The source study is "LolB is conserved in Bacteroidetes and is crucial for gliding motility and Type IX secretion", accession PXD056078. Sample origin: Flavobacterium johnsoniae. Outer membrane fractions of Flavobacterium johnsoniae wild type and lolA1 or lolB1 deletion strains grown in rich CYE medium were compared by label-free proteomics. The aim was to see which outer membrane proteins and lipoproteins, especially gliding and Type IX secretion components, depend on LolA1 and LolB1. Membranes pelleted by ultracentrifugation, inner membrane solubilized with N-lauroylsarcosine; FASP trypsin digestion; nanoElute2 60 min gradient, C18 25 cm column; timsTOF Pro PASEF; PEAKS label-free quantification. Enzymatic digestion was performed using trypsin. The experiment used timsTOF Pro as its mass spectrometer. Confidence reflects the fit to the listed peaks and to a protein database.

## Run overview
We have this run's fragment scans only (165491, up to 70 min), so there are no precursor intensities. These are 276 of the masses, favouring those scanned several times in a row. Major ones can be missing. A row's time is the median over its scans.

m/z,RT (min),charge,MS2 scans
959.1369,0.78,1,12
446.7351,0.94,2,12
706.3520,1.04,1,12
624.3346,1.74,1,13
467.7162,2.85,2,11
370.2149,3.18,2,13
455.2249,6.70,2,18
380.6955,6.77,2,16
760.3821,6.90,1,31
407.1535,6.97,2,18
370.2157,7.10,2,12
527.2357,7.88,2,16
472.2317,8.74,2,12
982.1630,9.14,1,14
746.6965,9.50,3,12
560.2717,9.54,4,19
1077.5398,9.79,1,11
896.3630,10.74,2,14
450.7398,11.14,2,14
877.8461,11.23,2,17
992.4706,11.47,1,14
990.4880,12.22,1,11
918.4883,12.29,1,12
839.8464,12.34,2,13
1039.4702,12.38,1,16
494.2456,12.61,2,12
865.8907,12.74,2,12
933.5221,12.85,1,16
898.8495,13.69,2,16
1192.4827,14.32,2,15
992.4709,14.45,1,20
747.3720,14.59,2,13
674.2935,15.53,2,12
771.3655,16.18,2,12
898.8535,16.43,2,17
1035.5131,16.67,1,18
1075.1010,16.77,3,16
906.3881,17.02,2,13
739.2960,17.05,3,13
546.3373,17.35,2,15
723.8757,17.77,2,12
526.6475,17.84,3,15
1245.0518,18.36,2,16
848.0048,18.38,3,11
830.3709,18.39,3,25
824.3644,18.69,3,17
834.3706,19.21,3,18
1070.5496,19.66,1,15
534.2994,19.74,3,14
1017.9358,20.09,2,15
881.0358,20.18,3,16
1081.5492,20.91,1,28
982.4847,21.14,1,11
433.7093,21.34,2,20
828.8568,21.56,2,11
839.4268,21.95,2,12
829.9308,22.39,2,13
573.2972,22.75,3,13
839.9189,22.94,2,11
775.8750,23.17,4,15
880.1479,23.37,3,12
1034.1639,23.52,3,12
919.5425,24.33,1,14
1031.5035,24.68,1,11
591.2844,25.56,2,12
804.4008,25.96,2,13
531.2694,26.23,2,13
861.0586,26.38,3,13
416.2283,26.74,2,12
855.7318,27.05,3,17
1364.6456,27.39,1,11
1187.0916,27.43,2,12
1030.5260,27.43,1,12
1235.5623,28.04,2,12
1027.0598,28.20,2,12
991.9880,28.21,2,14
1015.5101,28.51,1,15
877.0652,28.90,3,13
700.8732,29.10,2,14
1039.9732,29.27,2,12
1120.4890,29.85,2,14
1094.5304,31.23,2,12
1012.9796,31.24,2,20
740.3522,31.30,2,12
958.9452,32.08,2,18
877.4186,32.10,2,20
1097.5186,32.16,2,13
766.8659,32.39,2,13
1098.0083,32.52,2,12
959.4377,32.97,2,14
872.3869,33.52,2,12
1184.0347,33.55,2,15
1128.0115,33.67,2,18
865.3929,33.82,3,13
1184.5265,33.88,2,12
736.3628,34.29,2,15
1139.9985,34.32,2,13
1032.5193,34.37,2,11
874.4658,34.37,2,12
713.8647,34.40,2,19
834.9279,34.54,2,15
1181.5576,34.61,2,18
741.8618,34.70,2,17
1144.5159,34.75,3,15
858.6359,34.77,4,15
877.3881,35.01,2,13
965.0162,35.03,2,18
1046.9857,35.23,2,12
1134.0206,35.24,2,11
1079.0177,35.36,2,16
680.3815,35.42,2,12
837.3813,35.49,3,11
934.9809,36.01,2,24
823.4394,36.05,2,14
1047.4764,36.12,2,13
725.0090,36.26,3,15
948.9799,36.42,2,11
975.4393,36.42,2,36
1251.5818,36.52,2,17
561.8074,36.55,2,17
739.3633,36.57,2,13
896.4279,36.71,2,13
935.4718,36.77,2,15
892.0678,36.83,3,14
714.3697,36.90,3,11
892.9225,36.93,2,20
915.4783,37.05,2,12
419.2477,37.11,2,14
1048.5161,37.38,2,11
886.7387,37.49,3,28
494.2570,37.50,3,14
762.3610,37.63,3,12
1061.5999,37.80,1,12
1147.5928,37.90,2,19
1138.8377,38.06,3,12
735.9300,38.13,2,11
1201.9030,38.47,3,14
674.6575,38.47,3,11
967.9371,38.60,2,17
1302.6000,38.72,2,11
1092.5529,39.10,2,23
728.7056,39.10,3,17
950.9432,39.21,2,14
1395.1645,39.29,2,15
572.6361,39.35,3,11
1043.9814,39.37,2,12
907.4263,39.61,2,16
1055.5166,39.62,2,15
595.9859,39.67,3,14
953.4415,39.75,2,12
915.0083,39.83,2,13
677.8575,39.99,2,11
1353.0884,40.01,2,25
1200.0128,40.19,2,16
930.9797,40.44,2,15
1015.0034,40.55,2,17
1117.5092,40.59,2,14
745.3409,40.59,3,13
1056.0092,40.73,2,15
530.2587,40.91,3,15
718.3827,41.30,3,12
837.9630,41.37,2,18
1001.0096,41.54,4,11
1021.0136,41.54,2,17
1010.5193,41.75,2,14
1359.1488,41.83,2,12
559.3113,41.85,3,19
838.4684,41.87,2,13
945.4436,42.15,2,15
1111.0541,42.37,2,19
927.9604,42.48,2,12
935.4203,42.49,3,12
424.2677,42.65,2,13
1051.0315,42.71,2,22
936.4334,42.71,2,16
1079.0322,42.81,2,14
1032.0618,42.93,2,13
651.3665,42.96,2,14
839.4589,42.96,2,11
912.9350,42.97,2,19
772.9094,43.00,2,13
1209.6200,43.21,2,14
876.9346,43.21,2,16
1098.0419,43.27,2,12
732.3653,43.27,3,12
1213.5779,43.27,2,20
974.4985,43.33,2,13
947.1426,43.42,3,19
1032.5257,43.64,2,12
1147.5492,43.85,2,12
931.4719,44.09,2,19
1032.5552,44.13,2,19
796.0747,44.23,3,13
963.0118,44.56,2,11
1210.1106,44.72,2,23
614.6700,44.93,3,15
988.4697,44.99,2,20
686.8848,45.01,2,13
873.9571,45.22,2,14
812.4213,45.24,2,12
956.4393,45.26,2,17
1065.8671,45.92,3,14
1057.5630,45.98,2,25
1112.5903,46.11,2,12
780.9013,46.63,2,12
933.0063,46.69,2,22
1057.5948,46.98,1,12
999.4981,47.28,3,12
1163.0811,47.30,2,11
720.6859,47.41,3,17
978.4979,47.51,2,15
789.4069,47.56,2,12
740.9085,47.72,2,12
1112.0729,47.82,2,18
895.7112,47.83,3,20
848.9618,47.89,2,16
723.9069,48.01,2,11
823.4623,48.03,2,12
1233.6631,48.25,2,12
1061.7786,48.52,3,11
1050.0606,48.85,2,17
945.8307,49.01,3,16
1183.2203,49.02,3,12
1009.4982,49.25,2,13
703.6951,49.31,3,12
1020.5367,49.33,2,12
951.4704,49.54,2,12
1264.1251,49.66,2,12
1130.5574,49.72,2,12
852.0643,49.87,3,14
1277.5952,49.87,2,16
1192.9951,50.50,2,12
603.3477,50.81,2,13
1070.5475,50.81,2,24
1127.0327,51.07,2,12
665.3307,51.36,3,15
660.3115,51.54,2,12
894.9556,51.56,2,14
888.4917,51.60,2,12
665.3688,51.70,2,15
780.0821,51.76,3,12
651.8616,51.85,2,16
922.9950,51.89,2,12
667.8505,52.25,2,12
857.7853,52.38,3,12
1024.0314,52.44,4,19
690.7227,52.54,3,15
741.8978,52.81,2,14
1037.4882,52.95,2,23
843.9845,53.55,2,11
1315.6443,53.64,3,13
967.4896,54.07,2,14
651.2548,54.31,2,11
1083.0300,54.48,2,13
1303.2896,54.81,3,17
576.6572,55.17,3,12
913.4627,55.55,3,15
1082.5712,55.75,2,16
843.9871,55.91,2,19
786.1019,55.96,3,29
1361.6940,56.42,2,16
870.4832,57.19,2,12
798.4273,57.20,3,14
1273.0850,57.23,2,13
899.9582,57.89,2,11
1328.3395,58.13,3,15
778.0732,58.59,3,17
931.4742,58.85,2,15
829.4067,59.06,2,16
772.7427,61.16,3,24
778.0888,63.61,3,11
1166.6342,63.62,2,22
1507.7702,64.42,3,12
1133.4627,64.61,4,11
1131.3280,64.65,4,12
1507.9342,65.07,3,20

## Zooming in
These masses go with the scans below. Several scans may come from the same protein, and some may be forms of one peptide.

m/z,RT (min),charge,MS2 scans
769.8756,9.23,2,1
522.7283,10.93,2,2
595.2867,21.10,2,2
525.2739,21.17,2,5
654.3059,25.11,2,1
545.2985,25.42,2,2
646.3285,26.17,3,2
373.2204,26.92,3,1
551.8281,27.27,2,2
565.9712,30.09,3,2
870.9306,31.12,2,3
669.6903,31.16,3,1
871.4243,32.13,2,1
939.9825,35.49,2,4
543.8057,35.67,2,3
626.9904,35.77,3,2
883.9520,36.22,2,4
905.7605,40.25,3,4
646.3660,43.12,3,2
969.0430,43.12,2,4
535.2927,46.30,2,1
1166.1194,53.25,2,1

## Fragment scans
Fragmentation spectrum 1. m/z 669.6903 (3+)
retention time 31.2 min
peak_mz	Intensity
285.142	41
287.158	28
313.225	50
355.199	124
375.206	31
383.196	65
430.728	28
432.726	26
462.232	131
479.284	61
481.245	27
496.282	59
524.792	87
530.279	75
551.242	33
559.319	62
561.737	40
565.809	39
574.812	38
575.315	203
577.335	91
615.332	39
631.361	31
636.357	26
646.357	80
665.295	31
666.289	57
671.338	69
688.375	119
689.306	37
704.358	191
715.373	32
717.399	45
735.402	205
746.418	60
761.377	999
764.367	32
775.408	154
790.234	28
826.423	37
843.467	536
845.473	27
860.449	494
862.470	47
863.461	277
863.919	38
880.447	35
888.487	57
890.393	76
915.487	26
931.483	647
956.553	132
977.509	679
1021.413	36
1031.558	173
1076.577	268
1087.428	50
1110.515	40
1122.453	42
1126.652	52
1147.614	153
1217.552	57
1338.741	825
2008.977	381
Interpreted peaks:
y4: 462.232
y5 +L: 575.315
y6 +E: 704.358
y7 +G: 761.377
y8 +V: 860.449
y8++: 430.728
y9 +A: 931.483
b3 +KAI: 313.225
b5 +TY: 577.335
b7 +SA: 735.402
b8 +Q: 863.461
b9 +N: 977.509
b10 +V: 1076.577
b11 +A: 1147.614
b5-H2O: 559.319
b6-H2O: 646.357
b7-H2O: 717.399
b10-NH3++: 530.279
b12-NH3++: 615.332
Rank 1: KAITYSAQNVAVGELSEAR
Confidence: almost certain
Protein: SusC-like TonB-dependent receptor (Fjoh_2043, A5FI95)
Probable second peptide in the scan: HFQFESNMTLSGAAADKR [z=3] - y7 688.375, b5 689.306, y8 775.408, y9 888.487

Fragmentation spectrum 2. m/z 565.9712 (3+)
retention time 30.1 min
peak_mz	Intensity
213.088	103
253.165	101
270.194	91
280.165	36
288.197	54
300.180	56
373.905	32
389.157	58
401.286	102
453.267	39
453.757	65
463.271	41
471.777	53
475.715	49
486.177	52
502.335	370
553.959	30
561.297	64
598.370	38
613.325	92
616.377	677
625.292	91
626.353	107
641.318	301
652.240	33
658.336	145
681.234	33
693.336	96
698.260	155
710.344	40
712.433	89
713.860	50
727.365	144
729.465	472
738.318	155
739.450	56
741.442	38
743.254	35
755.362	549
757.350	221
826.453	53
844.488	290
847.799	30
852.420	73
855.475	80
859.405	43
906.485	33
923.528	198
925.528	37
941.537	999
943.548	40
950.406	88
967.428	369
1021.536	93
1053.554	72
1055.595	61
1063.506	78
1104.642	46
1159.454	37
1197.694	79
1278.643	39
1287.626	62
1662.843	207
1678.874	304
Interpreted peaks:
y3 +IIR: 401.286
y4 +T: 502.335
y5 +N: 616.377
y6 +I: 729.465
y7 +D: 844.488
y8 +P: 941.537
y9 +N: 1055.595
y12++ +PC[Carbamidomethyl]N: 713.860
b2 +LR: 270.194
b5 +PC[Carbamidomethyl]N: 641.318
b6 +N: 755.362
b7 +P: 852.420
b8 +D: 967.428
y5-H2O: 598.370
y5-NH3++: 300.180
y6-NH3: 712.433
y8-H2O: 923.528
b2-NH3: 253.165
b8-NH3: 950.406
b8-NH3++: 475.715
b9-NH3: 1063.506
a5: 613.325
a6: 727.365
internal PD: 213.088
internal PC[Carbamidomethyl]NN: 486.177
internal PC[Carbamidomethyl]NNPD: 698.260
Rank 1: LRPC[Carbamidomethyl]NNPDINTIIR
Confidence: almost certain
Protein: Phosphatase PAP2 family protein (BKM63_09885, A0A1J7BTD1)

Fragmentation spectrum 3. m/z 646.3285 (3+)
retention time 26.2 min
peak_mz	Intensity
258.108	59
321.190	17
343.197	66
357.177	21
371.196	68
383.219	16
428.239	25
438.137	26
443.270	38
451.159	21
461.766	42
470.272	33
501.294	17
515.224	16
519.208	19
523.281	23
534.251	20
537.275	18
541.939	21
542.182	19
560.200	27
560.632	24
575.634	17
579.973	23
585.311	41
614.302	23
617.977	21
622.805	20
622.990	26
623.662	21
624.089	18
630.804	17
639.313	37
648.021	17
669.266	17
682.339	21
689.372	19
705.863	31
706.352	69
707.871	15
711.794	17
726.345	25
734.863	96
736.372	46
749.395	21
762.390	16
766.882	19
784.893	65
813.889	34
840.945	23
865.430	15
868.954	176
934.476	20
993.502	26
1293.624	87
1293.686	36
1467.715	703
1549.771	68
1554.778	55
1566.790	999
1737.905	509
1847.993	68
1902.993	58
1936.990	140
Interpreted peaks:
y7++: 461.766
y12++: 705.863
y13 +G: 1467.715
y14 +V: 1566.790
y15+++ +I: 560.632
y16++ +G: 868.954
b3 +AEG: 258.108
b4 +I: 371.196
y6-NH3: 749.395
y14-NH3: 1549.771
a4: 343.197
Rank 1: AEGIVGGNAMDRHNLNLR
Confidence: highly likely
Protein: SusC-like TonB-dependent receptor (Fjoh_2043, A5FI95)

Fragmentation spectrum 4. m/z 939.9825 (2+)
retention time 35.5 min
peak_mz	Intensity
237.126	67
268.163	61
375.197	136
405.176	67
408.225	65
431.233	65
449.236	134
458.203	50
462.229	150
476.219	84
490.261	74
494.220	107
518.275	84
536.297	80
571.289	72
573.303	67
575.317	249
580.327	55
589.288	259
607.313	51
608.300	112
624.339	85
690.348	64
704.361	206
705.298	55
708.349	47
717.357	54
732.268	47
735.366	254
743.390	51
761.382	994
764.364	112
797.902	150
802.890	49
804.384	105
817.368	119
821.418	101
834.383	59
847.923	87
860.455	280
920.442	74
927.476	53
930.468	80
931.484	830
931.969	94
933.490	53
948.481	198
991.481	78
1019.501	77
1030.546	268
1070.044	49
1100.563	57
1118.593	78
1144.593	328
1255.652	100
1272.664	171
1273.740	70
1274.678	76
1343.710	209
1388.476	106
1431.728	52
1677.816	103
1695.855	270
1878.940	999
Relative to scan 1, this peptide measures about 128.10 Da lighter. Recurring here: that scan's y4, y5, y6, y7, y8 and y9. Moved by the same mass: scan 1's b5 to 449.236 (b4 here), b7 to 607.313 (b6 here), b8 to 735.366 (b7 here), b10 to 948.481 (b9 here), b11 to 1019.501 (b10 here).
Interpreted peaks:
y3 +EAR: 375.197
y4 +S: 462.229
y5 +L: 575.317
y6 +E: 704.361
y7 +G: 761.382
y8 +V: 860.455
y9 +A: 931.484
y10 +V: 1030.546
y11 +N: 1144.593
y12 +Q: 1272.664
y13 +A: 1343.710
y16++ +TYS: 847.923
b4: 449.236
b6 +SA: 607.313
b7 +Q: 735.366
b9 +NV: 948.481
b10 +A: 1019.501
b11 +V: 1118.593
y12-NH3: 1255.652
y16-NH3: 1677.816
b3-H2O: 268.163
b4-H2O: 431.233
b6-H2O: 589.288
b7-H2O: 717.357
b9-H2O: 930.468
b11-H2O: 1100.563
Rank 1: AITYSAQNVAVGELSEAR
Confidence: almost certain
Protein: SusC-like TonB-dependent receptor (Fjoh_2043, A5FI95)

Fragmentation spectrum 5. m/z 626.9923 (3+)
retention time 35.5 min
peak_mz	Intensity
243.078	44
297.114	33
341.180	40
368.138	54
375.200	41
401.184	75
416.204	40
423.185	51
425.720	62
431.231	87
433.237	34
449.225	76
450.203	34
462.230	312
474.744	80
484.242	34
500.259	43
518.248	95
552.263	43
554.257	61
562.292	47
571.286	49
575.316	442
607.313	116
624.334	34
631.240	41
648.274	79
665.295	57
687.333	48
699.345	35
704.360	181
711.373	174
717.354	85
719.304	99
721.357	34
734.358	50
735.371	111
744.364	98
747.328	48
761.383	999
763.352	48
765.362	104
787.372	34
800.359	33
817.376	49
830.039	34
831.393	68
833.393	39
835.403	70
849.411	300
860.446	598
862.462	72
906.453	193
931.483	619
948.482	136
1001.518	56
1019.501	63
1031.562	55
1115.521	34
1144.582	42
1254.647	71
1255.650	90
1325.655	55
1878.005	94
Same neutral mass as scan 4, in a different charge state and at about the same time. The peaks in common include that scan's y3, y4, y5, y6, y7, y8, y9 and y11.
Interpreted peaks:
y3 +EAR: 375.200
y4 +S: 462.230
y5 +L: 575.316
y6 +E: 704.360
y7 +G: 761.383
y8 +V: 860.446
y9 +A: 931.483
y11 +NV: 1144.582
b6: 607.313
b7 +Q: 735.371
b8 +N: 849.411
b9 +V: 948.482
b10 +A: 1019.501
y6-NH3: 687.333
y7-NH3: 744.364
y12-H2O: 1254.647
y12-NH3: 1255.650
b4-H2O: 431.231
b7-H2O: 717.354
b8-H2O: 831.393
b10-H2O: 1001.518
internal TYSA: 423.185
Rank 1: AITYSAQNVAVGELSEAR
Confidence: almost certain
Protein: SusC-like TonB-dependent receptor (Fjoh_2043, A5FI95)

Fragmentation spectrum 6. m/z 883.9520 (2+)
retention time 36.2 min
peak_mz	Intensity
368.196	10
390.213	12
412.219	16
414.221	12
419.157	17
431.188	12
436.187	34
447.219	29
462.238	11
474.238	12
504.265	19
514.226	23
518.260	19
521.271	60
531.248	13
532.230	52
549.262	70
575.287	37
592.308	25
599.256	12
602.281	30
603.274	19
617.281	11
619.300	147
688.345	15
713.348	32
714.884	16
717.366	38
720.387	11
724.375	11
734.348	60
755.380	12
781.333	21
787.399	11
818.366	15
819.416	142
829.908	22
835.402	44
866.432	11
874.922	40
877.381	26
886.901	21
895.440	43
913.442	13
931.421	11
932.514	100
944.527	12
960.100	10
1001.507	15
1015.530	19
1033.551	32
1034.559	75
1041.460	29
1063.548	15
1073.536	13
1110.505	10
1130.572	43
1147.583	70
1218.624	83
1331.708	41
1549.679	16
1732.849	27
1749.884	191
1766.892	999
Interpreted peaks:
y4: 447.219
y5 +A: 518.260
y6 +T: 619.300
y8 +TV: 819.416
y9 +L: 932.514
y10 +T: 1033.551
y11 +N: 1147.583
y12 +A: 1218.624
y13 +L: 1331.708
b4: 436.187
b5 +L: 549.262
b7 +AN: 734.348
b8 +T: 835.402
y6-NH3: 602.281
y10-H2O: 1015.530
y14-NH3++: 714.884
b4-NH3: 419.157
b5-H2O: 531.248
b5-NH3: 532.230
b6-NH3: 603.274
b8-NH3: 818.366
b11-H2O: 1130.572
a5: 521.271
prec: 1766.892
Rank 1: TGYNLANTLTVTAGNEK
Confidence: highly likely
Also possible: TGYNLANTLAITSGNEK [less likely]
More than one sequence is compatible with the scan.
Protein: SusC-like TonB-dependent receptor (Fjoh_2043, A5FI95)

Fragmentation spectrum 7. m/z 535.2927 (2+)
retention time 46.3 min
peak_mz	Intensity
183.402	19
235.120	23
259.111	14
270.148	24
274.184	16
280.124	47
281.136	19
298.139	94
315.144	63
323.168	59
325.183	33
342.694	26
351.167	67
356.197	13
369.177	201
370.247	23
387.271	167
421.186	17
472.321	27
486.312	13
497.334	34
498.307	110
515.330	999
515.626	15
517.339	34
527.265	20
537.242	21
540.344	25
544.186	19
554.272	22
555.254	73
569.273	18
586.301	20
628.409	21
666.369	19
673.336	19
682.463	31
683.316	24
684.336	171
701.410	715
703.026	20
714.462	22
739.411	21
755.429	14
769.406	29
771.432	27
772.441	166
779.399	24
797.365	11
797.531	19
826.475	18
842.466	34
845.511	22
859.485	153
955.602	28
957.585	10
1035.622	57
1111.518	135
Interpreted peaks:
y2 +VR: 274.184
y3 +L: 387.271
y4 +Q: 515.330
y5 +W: 701.410
y6 +A: 772.441
y7 +S: 859.485
b3 +[Gln->pyro-Glu]-QVS: 298.139
b4 +A: 369.177
b5 +W: 555.254
b6 +Q: 683.316
y3-NH3: 370.247
y4-NH3: 498.307
y5-NH3++: 342.694
y6-NH3: 755.429
b3-H2O: 280.124
b4-H2O: 351.167
b5-H2O: 537.242
a3: 270.148
a5: 527.265
internal WQ: 315.144
Rank 1: [Gln->pyro-Glu]-QVSAWQLVR
Confidence: almost certain
Protein: SusC-like TonB-dependent receptor (Fjoh_2043, A5FI95)

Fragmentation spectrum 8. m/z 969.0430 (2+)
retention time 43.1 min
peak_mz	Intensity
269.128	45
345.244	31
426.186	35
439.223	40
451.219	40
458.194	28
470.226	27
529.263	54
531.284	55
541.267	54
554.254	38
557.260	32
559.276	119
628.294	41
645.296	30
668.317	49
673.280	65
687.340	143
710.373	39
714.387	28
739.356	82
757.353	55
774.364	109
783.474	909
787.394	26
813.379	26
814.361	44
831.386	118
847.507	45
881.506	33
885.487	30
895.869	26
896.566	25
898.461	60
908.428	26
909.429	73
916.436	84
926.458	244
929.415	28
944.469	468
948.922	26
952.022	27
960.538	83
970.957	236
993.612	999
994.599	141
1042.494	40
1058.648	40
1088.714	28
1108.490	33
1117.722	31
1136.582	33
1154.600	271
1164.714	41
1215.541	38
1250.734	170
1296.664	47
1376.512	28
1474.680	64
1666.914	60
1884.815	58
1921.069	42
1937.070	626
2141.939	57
Interpreted peaks:
y3 +VVK: 345.244
y8: 783.474
y9 +I: 896.566
y10 +P: 993.612
y13 +SGI: 1250.734
b6: 559.276
b7 +Q: 687.340
b8 +S: 774.364
b9 +G: 831.386
b10 +I: 944.469
b12 +PI: 1154.600
y18-NH3++: 881.506
b5-H2O: 470.226
b6-H2O: 541.267
b9-H2O: 813.379
b9-NH3: 814.361
b10-H2O: 926.458
b12-H2O: 1136.582
prec-NH3++: 960.538
prec: 1937.070
Rank 1: GTITDAQSGIPIPGANVVVK
Confidence: highly likely
Protein: SusC-like TonB-dependent receptor (Fjoh_2043, A5FI95)

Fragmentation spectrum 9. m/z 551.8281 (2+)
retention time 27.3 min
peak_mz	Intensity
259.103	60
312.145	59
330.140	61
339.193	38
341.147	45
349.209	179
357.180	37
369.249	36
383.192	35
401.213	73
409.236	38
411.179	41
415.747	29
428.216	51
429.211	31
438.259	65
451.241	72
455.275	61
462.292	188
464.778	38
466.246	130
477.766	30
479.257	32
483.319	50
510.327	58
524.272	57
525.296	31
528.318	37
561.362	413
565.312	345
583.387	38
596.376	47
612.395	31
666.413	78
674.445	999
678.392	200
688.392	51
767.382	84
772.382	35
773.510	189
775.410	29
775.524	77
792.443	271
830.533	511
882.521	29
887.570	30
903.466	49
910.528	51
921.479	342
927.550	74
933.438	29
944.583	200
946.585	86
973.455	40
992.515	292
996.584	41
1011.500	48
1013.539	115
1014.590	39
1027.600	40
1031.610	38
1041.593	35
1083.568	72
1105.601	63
Interpreted peaks:
y3 +TTK: 349.209
y4 +I: 462.292
y5 +V: 561.362
y6 +I: 674.445
y7 +V: 773.510
y8 +G: 830.533
y9 +N: 944.583
y10 +S: 1031.610
b4: 330.140
b5 +V: 429.211
y9-NH3: 927.550
y10-NH3: 1014.590
a5: 401.213
internal SNG: 259.103
internal GVIV: 369.249
Rank 1: ASNGVIVITTK
Confidence: almost certain
Protein: SusC-like TonB-dependent receptor (Fjoh_2043, A5FI95)

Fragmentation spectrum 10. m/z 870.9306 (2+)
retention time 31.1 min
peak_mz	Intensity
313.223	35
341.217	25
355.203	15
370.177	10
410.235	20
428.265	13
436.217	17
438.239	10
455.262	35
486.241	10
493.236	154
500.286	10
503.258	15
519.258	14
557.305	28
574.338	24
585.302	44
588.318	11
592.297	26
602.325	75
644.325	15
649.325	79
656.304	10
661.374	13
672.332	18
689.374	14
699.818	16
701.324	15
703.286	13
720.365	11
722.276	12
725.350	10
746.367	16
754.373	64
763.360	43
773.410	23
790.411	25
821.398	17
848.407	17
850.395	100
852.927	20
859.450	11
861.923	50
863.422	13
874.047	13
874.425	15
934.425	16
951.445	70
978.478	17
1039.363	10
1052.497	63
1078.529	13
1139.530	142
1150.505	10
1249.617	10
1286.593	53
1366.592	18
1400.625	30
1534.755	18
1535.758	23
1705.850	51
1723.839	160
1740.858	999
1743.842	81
Interpreted peaks:
y4: 436.217
y5 +G: 493.236
y6 +V: 592.297
y7 +G: 649.325
y8 +N: 763.360
y9 +S: 850.395
y10 +T: 951.445
y11 +T: 1052.497
y12 +S: 1139.530
y13 +F: 1286.593
y14 +N: 1400.625
y17++ +AGL: 821.398
b4: 341.217
b5 +N: 455.262
b6 +F: 602.325
b7 +S: 689.374
b8 +T: 790.411
b10 +TS: 978.478
y10-NH3: 934.425
b5-NH3: 438.239
b6-NH3: 585.302
b7-NH3: 672.332
b9-NH3: 874.425
a4: 313.223
prec-H2O++: 861.923
Rank 1: VAGLNFSTTSNGVGSSSR
Confidence: almost certain
Protein: SusC-like TonB-dependent receptor (Fjoh_2043, A5FI95)

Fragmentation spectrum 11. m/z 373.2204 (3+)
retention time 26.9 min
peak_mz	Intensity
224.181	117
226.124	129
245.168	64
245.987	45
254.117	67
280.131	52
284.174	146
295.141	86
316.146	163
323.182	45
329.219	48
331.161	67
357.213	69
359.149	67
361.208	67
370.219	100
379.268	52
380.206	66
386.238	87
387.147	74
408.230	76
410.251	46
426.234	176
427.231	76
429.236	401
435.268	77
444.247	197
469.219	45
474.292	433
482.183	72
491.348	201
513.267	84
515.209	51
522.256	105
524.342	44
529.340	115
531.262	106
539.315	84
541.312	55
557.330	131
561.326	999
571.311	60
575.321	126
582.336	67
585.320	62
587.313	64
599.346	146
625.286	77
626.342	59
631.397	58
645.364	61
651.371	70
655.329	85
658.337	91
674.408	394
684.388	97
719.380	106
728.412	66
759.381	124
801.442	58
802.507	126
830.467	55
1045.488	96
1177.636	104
Interpreted peaks:
y3 +DVK: 361.208
y4 +L: 474.292
y5 +S: 561.326
y6 +L: 674.408
y7 +K: 802.507
b3 +ISD: 316.146
b4 +K: 444.247
b5 +L: 557.330
b4-H2O: 426.234
b5-H2O: 539.315
b7-H2O++: 370.219
internal KLS: 329.219
internal SDK: 331.161
internal DKL: 357.213
internal LSLD: 429.236
Rank 1: ISDKLSLDVK
Confidence: almost certain
Protein: SusC-like TonB-dependent receptor (Fjoh_2043, A5FI95)

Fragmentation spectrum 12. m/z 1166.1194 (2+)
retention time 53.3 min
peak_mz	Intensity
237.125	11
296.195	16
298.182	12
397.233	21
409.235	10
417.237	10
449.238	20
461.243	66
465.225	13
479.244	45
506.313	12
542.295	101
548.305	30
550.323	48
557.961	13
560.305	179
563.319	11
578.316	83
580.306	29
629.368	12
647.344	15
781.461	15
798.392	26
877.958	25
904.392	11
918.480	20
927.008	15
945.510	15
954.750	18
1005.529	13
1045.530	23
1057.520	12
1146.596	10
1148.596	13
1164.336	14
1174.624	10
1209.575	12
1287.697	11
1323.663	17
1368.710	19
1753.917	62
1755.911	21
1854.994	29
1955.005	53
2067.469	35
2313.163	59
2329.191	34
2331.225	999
Interpreted peaks:
y5: 449.238
y6 +V: 548.305
y8 +SY: 798.392
y17: 1753.917
y18++ +V: 927.008
b4: 479.244
b5 +V: 578.316
b11: 1174.624
b12 +L: 1287.697
y18-NH3++: 918.480
b4-H2O: 461.243
b5-H2O: 560.305
b10-H2O: 1057.520
a2: 237.125
a5: 550.323
prec: 2331.225
Rank 1: YTITVPNQSAVLVFSYVGSASK
Confidence: highly likely
Protein: SusC-like TonB-dependent receptor (Fjoh_2043, A5FI95)

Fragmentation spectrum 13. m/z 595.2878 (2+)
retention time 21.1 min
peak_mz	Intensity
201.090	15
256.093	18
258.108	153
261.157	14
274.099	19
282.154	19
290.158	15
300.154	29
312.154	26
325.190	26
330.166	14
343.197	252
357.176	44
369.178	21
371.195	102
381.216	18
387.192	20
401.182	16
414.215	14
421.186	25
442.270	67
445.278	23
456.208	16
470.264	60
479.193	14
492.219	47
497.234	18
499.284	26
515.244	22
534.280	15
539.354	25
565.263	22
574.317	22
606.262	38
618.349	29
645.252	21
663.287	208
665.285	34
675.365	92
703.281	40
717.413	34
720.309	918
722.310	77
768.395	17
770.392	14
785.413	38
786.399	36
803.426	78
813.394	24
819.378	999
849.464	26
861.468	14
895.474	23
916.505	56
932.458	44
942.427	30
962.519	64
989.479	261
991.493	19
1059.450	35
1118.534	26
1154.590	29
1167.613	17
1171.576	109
Relative to scan 3, the neutral mass is about 747.40 Da lighter. Shared peaks include that scan's b3 and b4. Moved by the same mass: scan 3's y13 to 720.309 (y7 here), y14 to 819.378 (y8 here).
Interpreted peaks:
y3 +MDR: 421.186
y4 +A: 492.219
y5 +N: 606.262
y6 +G: 663.287
y7 +G: 720.309
y8 +V: 819.378
y9 +I: 932.458
y10 +G: 989.479
y11 +E: 1118.534
b2 +AE: 201.090
b3 +G: 258.108
b4 +I: 371.195
b5 +V: 470.264
y7-NH3: 703.281
y8-H2O++: 401.182
a4: 343.197
internal EGI: 300.154
Rank 1: AEGIVGGNAMDR
Confidence: almost certain
Protein: SusC-like TonB-dependent receptor (Fjoh_2043, A5FI95)
Probable second peptide in the scan: EVTGSVAVVDSK [z=2] - b3 330.166, y6 618.349, y7 717.413, y9 861.468, y10 962.519

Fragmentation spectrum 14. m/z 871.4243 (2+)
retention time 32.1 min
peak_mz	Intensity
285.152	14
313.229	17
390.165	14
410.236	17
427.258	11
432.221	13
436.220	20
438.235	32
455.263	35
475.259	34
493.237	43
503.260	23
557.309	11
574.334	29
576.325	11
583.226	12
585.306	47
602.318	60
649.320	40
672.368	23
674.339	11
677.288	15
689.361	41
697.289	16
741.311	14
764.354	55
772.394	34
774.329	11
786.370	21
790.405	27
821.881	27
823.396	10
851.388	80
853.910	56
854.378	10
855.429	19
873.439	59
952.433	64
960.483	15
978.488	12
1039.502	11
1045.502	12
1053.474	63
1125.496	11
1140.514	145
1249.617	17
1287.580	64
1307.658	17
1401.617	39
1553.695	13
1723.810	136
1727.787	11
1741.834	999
Against scan 10, the neutral mass is about 0.99 Da heavier. Shared peaks include that scan's b5, b6, b7, b8, b10, y4, y5 and y7. Shifted by that mass: that scan's y8 to 764.354, y9 to 851.388, y10 to 952.433, y11 to 1053.474, y12 to 1140.514.
Interpreted peaks:
y4: 436.220
y5 +G: 493.237
y7 +GV: 649.320
y8 +N[Deamidated]: 764.354
y9 +S: 851.388
y10 +T: 952.433
y11 +T: 1053.474
y12 +S: 1140.514
y13 +F: 1287.580
y14 +N: 1401.617
y16++ +GL: 786.370
y17++ +A: 821.881
b5: 455.263
b6 +F: 602.318
b7 +S: 689.361
b8 +T: 790.405
b10 +TS: 978.488
b13 +N[Deamidated]GV: 1249.617
y16-H2O: 1553.695
b5-NH3: 438.235
b6-NH3: 585.306
b8-H2O: 772.394
b9-H2O: 873.439
b10-H2O: 960.483
a6: 574.334
prec: 1741.834
internal GLNF: 432.221
Rank 1: VAGLNFSTTSN[Deamidated]GVGSSSR
Confidence: almost certain
Protein: SusC-like TonB-dependent receptor (Fjoh_2043, A5FI95)

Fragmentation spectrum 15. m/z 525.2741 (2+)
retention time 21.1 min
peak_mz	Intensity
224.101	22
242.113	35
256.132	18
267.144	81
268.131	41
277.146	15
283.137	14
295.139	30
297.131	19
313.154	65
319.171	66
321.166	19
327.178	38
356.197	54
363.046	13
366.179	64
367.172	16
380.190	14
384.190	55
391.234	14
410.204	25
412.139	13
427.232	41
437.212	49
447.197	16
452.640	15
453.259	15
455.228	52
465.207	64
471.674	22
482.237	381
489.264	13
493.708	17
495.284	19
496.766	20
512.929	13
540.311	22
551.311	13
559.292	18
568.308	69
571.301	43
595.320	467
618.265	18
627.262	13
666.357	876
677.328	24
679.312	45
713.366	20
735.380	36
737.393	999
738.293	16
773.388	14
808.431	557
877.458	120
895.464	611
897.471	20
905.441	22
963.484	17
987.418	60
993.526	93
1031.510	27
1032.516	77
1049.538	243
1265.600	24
Interpreted peaks:
y3 +GSR: 319.171
y4 +Y: 482.237
y5 +L: 595.320
y6 +A: 666.357
y7 +A: 737.393
y8 +A: 808.431
y9 +S: 895.464
y10++ +P: 496.766
b3 +GPS: 242.113
b4 +A: 313.154
b5 +A: 384.190
b6 +A: 455.228
b7 +L: 568.308
y4-NH3: 465.207
y9-H2O: 877.458
b3-H2O: 224.101
b4-H2O: 295.139
b5-H2O: 366.179
b6-H2O: 437.212
b8-H2O: 713.366
a6: 427.232
a7: 540.311
prec: 1049.538
Rank 1: GPSAAALYGSR
Confidence: almost certain
Protein: SusC-like TonB-dependent receptor (Fjoh_2043, A5FI95)

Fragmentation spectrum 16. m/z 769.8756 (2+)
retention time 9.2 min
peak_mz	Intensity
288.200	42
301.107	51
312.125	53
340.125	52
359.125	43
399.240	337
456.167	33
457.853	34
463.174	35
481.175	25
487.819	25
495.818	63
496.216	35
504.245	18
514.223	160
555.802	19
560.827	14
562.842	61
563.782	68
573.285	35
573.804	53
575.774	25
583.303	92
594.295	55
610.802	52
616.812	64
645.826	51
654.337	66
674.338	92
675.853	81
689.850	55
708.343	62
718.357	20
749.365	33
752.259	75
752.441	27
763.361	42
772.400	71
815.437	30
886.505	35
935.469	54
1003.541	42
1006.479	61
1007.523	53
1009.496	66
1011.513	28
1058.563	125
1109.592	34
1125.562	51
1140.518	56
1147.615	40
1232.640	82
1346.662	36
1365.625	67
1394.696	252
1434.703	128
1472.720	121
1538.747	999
Interpreted peaks: -
Rank 1: none found

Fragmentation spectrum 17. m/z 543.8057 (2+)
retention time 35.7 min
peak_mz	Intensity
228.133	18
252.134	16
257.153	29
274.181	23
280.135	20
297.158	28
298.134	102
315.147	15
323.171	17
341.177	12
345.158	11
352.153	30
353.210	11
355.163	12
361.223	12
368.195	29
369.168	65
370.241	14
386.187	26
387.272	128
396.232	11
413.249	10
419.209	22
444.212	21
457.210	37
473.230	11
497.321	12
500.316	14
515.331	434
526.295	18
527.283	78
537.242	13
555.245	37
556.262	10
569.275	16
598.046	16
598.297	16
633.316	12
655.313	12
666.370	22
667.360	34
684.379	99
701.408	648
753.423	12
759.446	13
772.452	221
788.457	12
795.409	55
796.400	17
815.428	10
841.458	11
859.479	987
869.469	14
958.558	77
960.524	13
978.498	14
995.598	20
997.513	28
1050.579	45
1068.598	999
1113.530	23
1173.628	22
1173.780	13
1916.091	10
Against scan 7, the neutral mass is about 17.03 Da heavier. Shared peaks include that scan's y3, y4, y5, y6 and y7.
Interpreted peaks:
y3 +LVR: 387.272
y4 +Q: 515.331
y5 +W: 701.408
y6 +A: 772.452
y7 +S: 859.479
y8 +V: 958.558
b2 +QV: 228.133
y3-NH3: 370.241
y4-H2O: 497.321
y5-NH3: 684.379
y7-H2O: 841.458
b3-H2O: 297.158
b3-NH3: 298.134
b4-H2O: 368.195
b7-H2O: 795.409
b7-NH3: 796.400
internal WQ: 315.147
internal SAW: 345.158
Rank 1: QVSAWQLVR
Confidence: almost certain
Protein: SusC-like TonB-dependent receptor (Fjoh_2043, A5FI95)

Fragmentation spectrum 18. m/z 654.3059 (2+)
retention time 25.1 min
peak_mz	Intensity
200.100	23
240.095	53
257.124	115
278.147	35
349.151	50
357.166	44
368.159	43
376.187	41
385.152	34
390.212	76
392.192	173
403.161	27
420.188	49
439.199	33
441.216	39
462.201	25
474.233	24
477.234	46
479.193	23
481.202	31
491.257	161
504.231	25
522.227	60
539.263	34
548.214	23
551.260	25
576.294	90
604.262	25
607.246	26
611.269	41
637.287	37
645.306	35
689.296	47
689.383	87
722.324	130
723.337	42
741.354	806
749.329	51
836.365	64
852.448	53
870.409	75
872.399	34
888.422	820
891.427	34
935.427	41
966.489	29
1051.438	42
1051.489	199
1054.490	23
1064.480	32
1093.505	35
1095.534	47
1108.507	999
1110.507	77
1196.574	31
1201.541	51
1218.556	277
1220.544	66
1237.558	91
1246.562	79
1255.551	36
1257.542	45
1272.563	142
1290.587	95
Interpreted peaks:
y3 +NTR: 390.212
y4 +T: 491.257
y6 +SY: 741.354
y7 +F: 888.422
y8 +Y: 1051.489
y9 +G: 1108.507
b2 +AQ: 200.100
b3 +G: 257.124
b4 +Y: 420.188
y4-NH3: 474.233
y6-H2O: 723.337
y7-H2O: 870.409
y10-H2O: 1218.556
b3-NH3: 240.095
b4-NH3: 403.161
a4: 392.192
prec-H2O++: 645.306
internal QGY: 349.151
internal GYF: 368.159
Rank 1: AQGYFSYTNTR
Confidence: almost certain
Protein: SusC-like TonB-dependent receptor (Fjoh_2043, A5FI95)

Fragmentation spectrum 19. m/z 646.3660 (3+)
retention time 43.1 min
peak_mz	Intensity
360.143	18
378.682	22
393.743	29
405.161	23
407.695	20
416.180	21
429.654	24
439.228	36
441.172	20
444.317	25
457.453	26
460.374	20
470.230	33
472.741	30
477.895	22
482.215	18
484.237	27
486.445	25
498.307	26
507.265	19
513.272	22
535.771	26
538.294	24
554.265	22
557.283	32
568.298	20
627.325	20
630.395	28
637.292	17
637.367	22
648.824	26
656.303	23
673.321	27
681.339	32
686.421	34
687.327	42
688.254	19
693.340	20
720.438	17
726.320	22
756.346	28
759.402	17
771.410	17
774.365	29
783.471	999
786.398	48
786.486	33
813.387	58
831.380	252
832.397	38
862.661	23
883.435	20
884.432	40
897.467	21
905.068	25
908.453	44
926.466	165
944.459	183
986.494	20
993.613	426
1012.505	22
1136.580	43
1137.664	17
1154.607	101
Same neutral mass as scan 8, at another charge and at about the same time. Shared peaks include that scan's b7, b8, b9, b10, b12, y8 and y10.
Interpreted peaks:
y4: 444.317
y7 +GAN: 686.421
y8 +P: 783.471
y10 +PI: 993.613
b7: 687.327
b8 +S: 774.365
b9 +G: 831.380
b10 +I: 944.459
b12 +PI: 1154.607
b5-H2O: 470.230
b8-H2O: 756.346
b9-H2O: 813.387
b10-H2O: 926.466
b12-H2O: 1136.580
internal TDAQ: 416.180
internal PGANV: 439.228
internal PGANVV: 538.294
Rank 1: GTITDAQSGIPIPGANVVVK
Confidence: highly likely
Protein: SusC-like TonB-dependent receptor (Fjoh_2043, A5FI95)

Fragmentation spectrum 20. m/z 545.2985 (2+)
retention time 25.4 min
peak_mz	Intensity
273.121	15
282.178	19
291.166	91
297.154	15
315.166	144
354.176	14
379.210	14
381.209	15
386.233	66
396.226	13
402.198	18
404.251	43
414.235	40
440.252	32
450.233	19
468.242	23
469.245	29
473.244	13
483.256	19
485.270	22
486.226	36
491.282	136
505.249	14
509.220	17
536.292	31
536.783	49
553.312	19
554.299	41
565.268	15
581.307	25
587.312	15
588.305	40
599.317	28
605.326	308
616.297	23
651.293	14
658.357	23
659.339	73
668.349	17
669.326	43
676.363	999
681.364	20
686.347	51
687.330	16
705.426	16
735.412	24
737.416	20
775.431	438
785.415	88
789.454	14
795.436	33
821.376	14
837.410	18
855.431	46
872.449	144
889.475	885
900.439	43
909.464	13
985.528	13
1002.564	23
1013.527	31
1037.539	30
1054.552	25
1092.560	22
Interpreted peaks:
y3 +SGK: 291.166
y4 +L: 404.251
y5 +S: 491.282
y6 +N: 605.326
y7 +A: 676.363
y8 +V: 775.431
y9 +N: 889.475
y10 +L: 1002.564
b3 +SLN: 315.166
b4 +V: 414.235
b5 +A: 485.270
b6 +N: 599.317
b7 +S: 686.347
y6-H2O: 587.312
y6-NH3: 588.305
y7-H2O: 658.357
y7-NH3: 659.339
y8-H2O++: 379.210
y9-NH3: 872.449
y10-NH3: 985.528
b3-H2O: 297.154
b4-H2O: 396.226
b5-NH3: 468.242
b6-H2O: 581.307
b7-NH3: 669.326
prec-H2O++: 536.292
prec-NH3++: 536.783
internal ANS: 273.121
internal NSLS: 402.198
Rank 1: SLNVANSLSGK
Confidence: almost certain
Protein: SusC-like TonB-dependent receptor (Fjoh_2043, A5FI95)

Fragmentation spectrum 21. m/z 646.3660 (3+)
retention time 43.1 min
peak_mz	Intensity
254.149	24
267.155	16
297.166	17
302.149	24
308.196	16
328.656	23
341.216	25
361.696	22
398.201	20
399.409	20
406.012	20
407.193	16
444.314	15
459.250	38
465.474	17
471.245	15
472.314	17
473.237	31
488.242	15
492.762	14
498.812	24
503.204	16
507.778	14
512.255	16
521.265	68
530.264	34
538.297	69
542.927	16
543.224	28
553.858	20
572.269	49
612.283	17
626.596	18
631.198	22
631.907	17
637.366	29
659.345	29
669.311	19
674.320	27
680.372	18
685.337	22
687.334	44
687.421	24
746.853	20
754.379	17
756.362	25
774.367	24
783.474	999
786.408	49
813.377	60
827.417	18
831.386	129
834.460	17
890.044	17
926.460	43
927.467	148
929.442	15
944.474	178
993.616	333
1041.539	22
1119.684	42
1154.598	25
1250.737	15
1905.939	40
The same precursor as scan 19 and at about the same time. The peaks in common include that scan's b7, b8, b9, b10, b12, y4, y8 and y10.
Interpreted peaks:
y4: 444.314
y8: 783.474
y10 +PI: 993.616
y11++ +I: 553.858
y13 +SG: 1250.737
b5: 488.242
b7 +AQ: 687.334
b8 +S: 774.367
b9 +G: 831.386
b10 +I: 944.474
b11 +P: 1041.539
b12 +I: 1154.598
b3-H2O: 254.149
b7-H2O: 669.311
b8-H2O: 756.362
b9-H2O: 813.377
b10-H2O: 926.460
internal PIP: 308.196
internal PGANVV: 538.297
Rank 1: GTITDAQSGIPIPGANVVVK
Confidence: highly likely
Protein: SusC-like TonB-dependent receptor (Fjoh_2043, A5FI95)

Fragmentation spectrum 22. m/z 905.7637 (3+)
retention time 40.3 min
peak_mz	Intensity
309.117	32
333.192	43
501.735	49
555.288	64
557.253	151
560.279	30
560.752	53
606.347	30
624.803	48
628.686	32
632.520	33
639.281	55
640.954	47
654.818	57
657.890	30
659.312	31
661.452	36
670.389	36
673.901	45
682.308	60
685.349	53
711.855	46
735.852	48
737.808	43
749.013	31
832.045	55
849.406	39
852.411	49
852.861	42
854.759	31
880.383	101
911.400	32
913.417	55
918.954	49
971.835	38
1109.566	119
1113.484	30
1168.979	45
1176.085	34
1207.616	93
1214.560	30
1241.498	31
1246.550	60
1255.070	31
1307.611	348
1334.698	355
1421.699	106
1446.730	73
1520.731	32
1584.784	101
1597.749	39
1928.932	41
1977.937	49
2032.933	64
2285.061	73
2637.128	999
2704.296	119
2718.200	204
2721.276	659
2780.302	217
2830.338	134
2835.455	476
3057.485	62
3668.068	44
Interpreted peaks:
y5: 685.349
y9: 1109.566
y9++: 555.288
y11 +PQ: 1334.698
y12 +S: 1421.699
y13 +Y: 1584.784
b3-NH3: 309.117
b11-H2O: 1113.484
Rank 1: NPNYTGPATQSYSPQPNNVIDFYK
Confidence: about even
Protein: SusC-like TonB-dependent receptor (Fjoh_2043, A5FI95), if the peptide is right

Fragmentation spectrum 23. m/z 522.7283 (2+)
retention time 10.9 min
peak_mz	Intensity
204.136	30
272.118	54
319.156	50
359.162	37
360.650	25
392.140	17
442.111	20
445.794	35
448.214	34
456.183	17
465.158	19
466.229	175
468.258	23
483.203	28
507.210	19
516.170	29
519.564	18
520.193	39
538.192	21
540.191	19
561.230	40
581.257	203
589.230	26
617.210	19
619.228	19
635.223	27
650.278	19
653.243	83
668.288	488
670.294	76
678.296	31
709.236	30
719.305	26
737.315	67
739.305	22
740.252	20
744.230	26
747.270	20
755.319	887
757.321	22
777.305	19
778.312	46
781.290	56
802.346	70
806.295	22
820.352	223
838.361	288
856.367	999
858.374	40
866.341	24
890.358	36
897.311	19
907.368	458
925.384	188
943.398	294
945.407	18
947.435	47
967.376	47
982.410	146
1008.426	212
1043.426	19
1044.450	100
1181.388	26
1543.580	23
Interpreted peaks:
y2 +GK: 204.136
y4 +FD: 466.229
y5 +D: 581.257
y6 +S: 668.288
y7 +S: 755.319
y8 +T: 856.367
y9 +S: 943.398
y4-H2O: 448.214
y6-H2O: 650.278
y7-H2O: 737.315
y8-H2O: 838.361
y9-H2O: 925.384
prec: 1044.450
internal SDFD: 465.158
Rank 1: TSTSSDFDGK
Confidence: almost certain
Protein: SusC-like TonB-dependent receptor (Fjoh_2043, A5FI95)

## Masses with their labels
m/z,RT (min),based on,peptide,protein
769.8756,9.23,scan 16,unknown,-
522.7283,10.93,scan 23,TSTSSDFDGK,SusC-like TonB-dependent receptor (A5FI95)
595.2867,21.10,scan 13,AEGIVGGNAMDR,SusC-like TonB-dependent receptor (A5FI95)
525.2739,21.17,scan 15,GPSAAALYGSR,SusC-like TonB-dependent receptor (A5FI95)
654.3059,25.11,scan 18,AQGYFSYTNTR,SusC-like TonB-dependent receptor (A5FI95)
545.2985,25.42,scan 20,SLNVANSLSGK,SusC-like TonB-dependent receptor (A5FI95)
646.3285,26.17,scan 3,AEGIVGGNAMDRHNLNLR,SusC-like TonB-dependent receptor (A5FI95)
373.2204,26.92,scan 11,ISDKLSLDVK,SusC-like TonB-dependent receptor (A5FI95)
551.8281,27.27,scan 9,ASNGVIVITTK,SusC-like TonB-dependent receptor (A5FI95)
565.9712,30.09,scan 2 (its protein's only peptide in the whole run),LRPC[Carbamidomethyl]NNPDINTIIR,Phosphatase PAP2 family protein (A0A1J7BTD1) (rests on one peptide)
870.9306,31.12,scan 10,VAGLNFSTTSNGVGSSSR,SusC-like TonB-dependent receptor (A5FI95)
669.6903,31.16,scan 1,KAITYSAQNVAVGELSEAR,SusC-like TonB-dependent receptor (A5FI95)
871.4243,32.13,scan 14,VAGLNFSTTSN[Deamidated]GVGSSSR,SusC-like TonB-dependent receptor (A5FI95)
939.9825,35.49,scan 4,AITYSAQNVAVGELSEAR,SusC-like TonB-dependent receptor (A5FI95)
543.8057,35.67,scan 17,QVSAWQLVR,SusC-like TonB-dependent receptor (A5FI95)
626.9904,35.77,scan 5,AITYSAQNVAVGELSEAR,SusC-like TonB-dependent receptor (A5FI95)
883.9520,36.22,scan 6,TGYNLANTLTVTAGNEK,SusC-like TonB-dependent receptor (A5FI95)
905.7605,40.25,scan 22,NPNYTGPATQSYSPQPNNVIDFYK (uncertain),"SusC-like TonB-dependent receptor (A5FI95), if the peptide is right"
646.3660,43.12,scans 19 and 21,GTITDAQSGIPIPGANVVVK,SusC-like TonB-dependent receptor (A5FI95)
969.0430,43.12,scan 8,GTITDAQSGIPIPGANVVVK,SusC-like TonB-dependent receptor (A5FI95)
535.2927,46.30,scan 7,[Gln->pyro-Glu]-QVSAWQLVR,SusC-like TonB-dependent receptor (A5FI95)
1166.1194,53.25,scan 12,YTITVPNQSAVLVFSYVGSASK,SusC-like TonB-dependent receptor (A5FI95)

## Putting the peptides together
- Scans 1, 3, 4, 5, 6, 7, 8, 9, 10, 11, 12, 13, 14, 15, 17, 18, 19, 20, 21 and 23: 15 peptides of SusC-like TonB-dependent receptor (Fjoh_2043, A5FI95). These scans cover residues 28-47, 51-82, 118-165, 227-248, 302-310, 335-380 and 385-394 of its 1028 residues. Scan 22 may belong here too.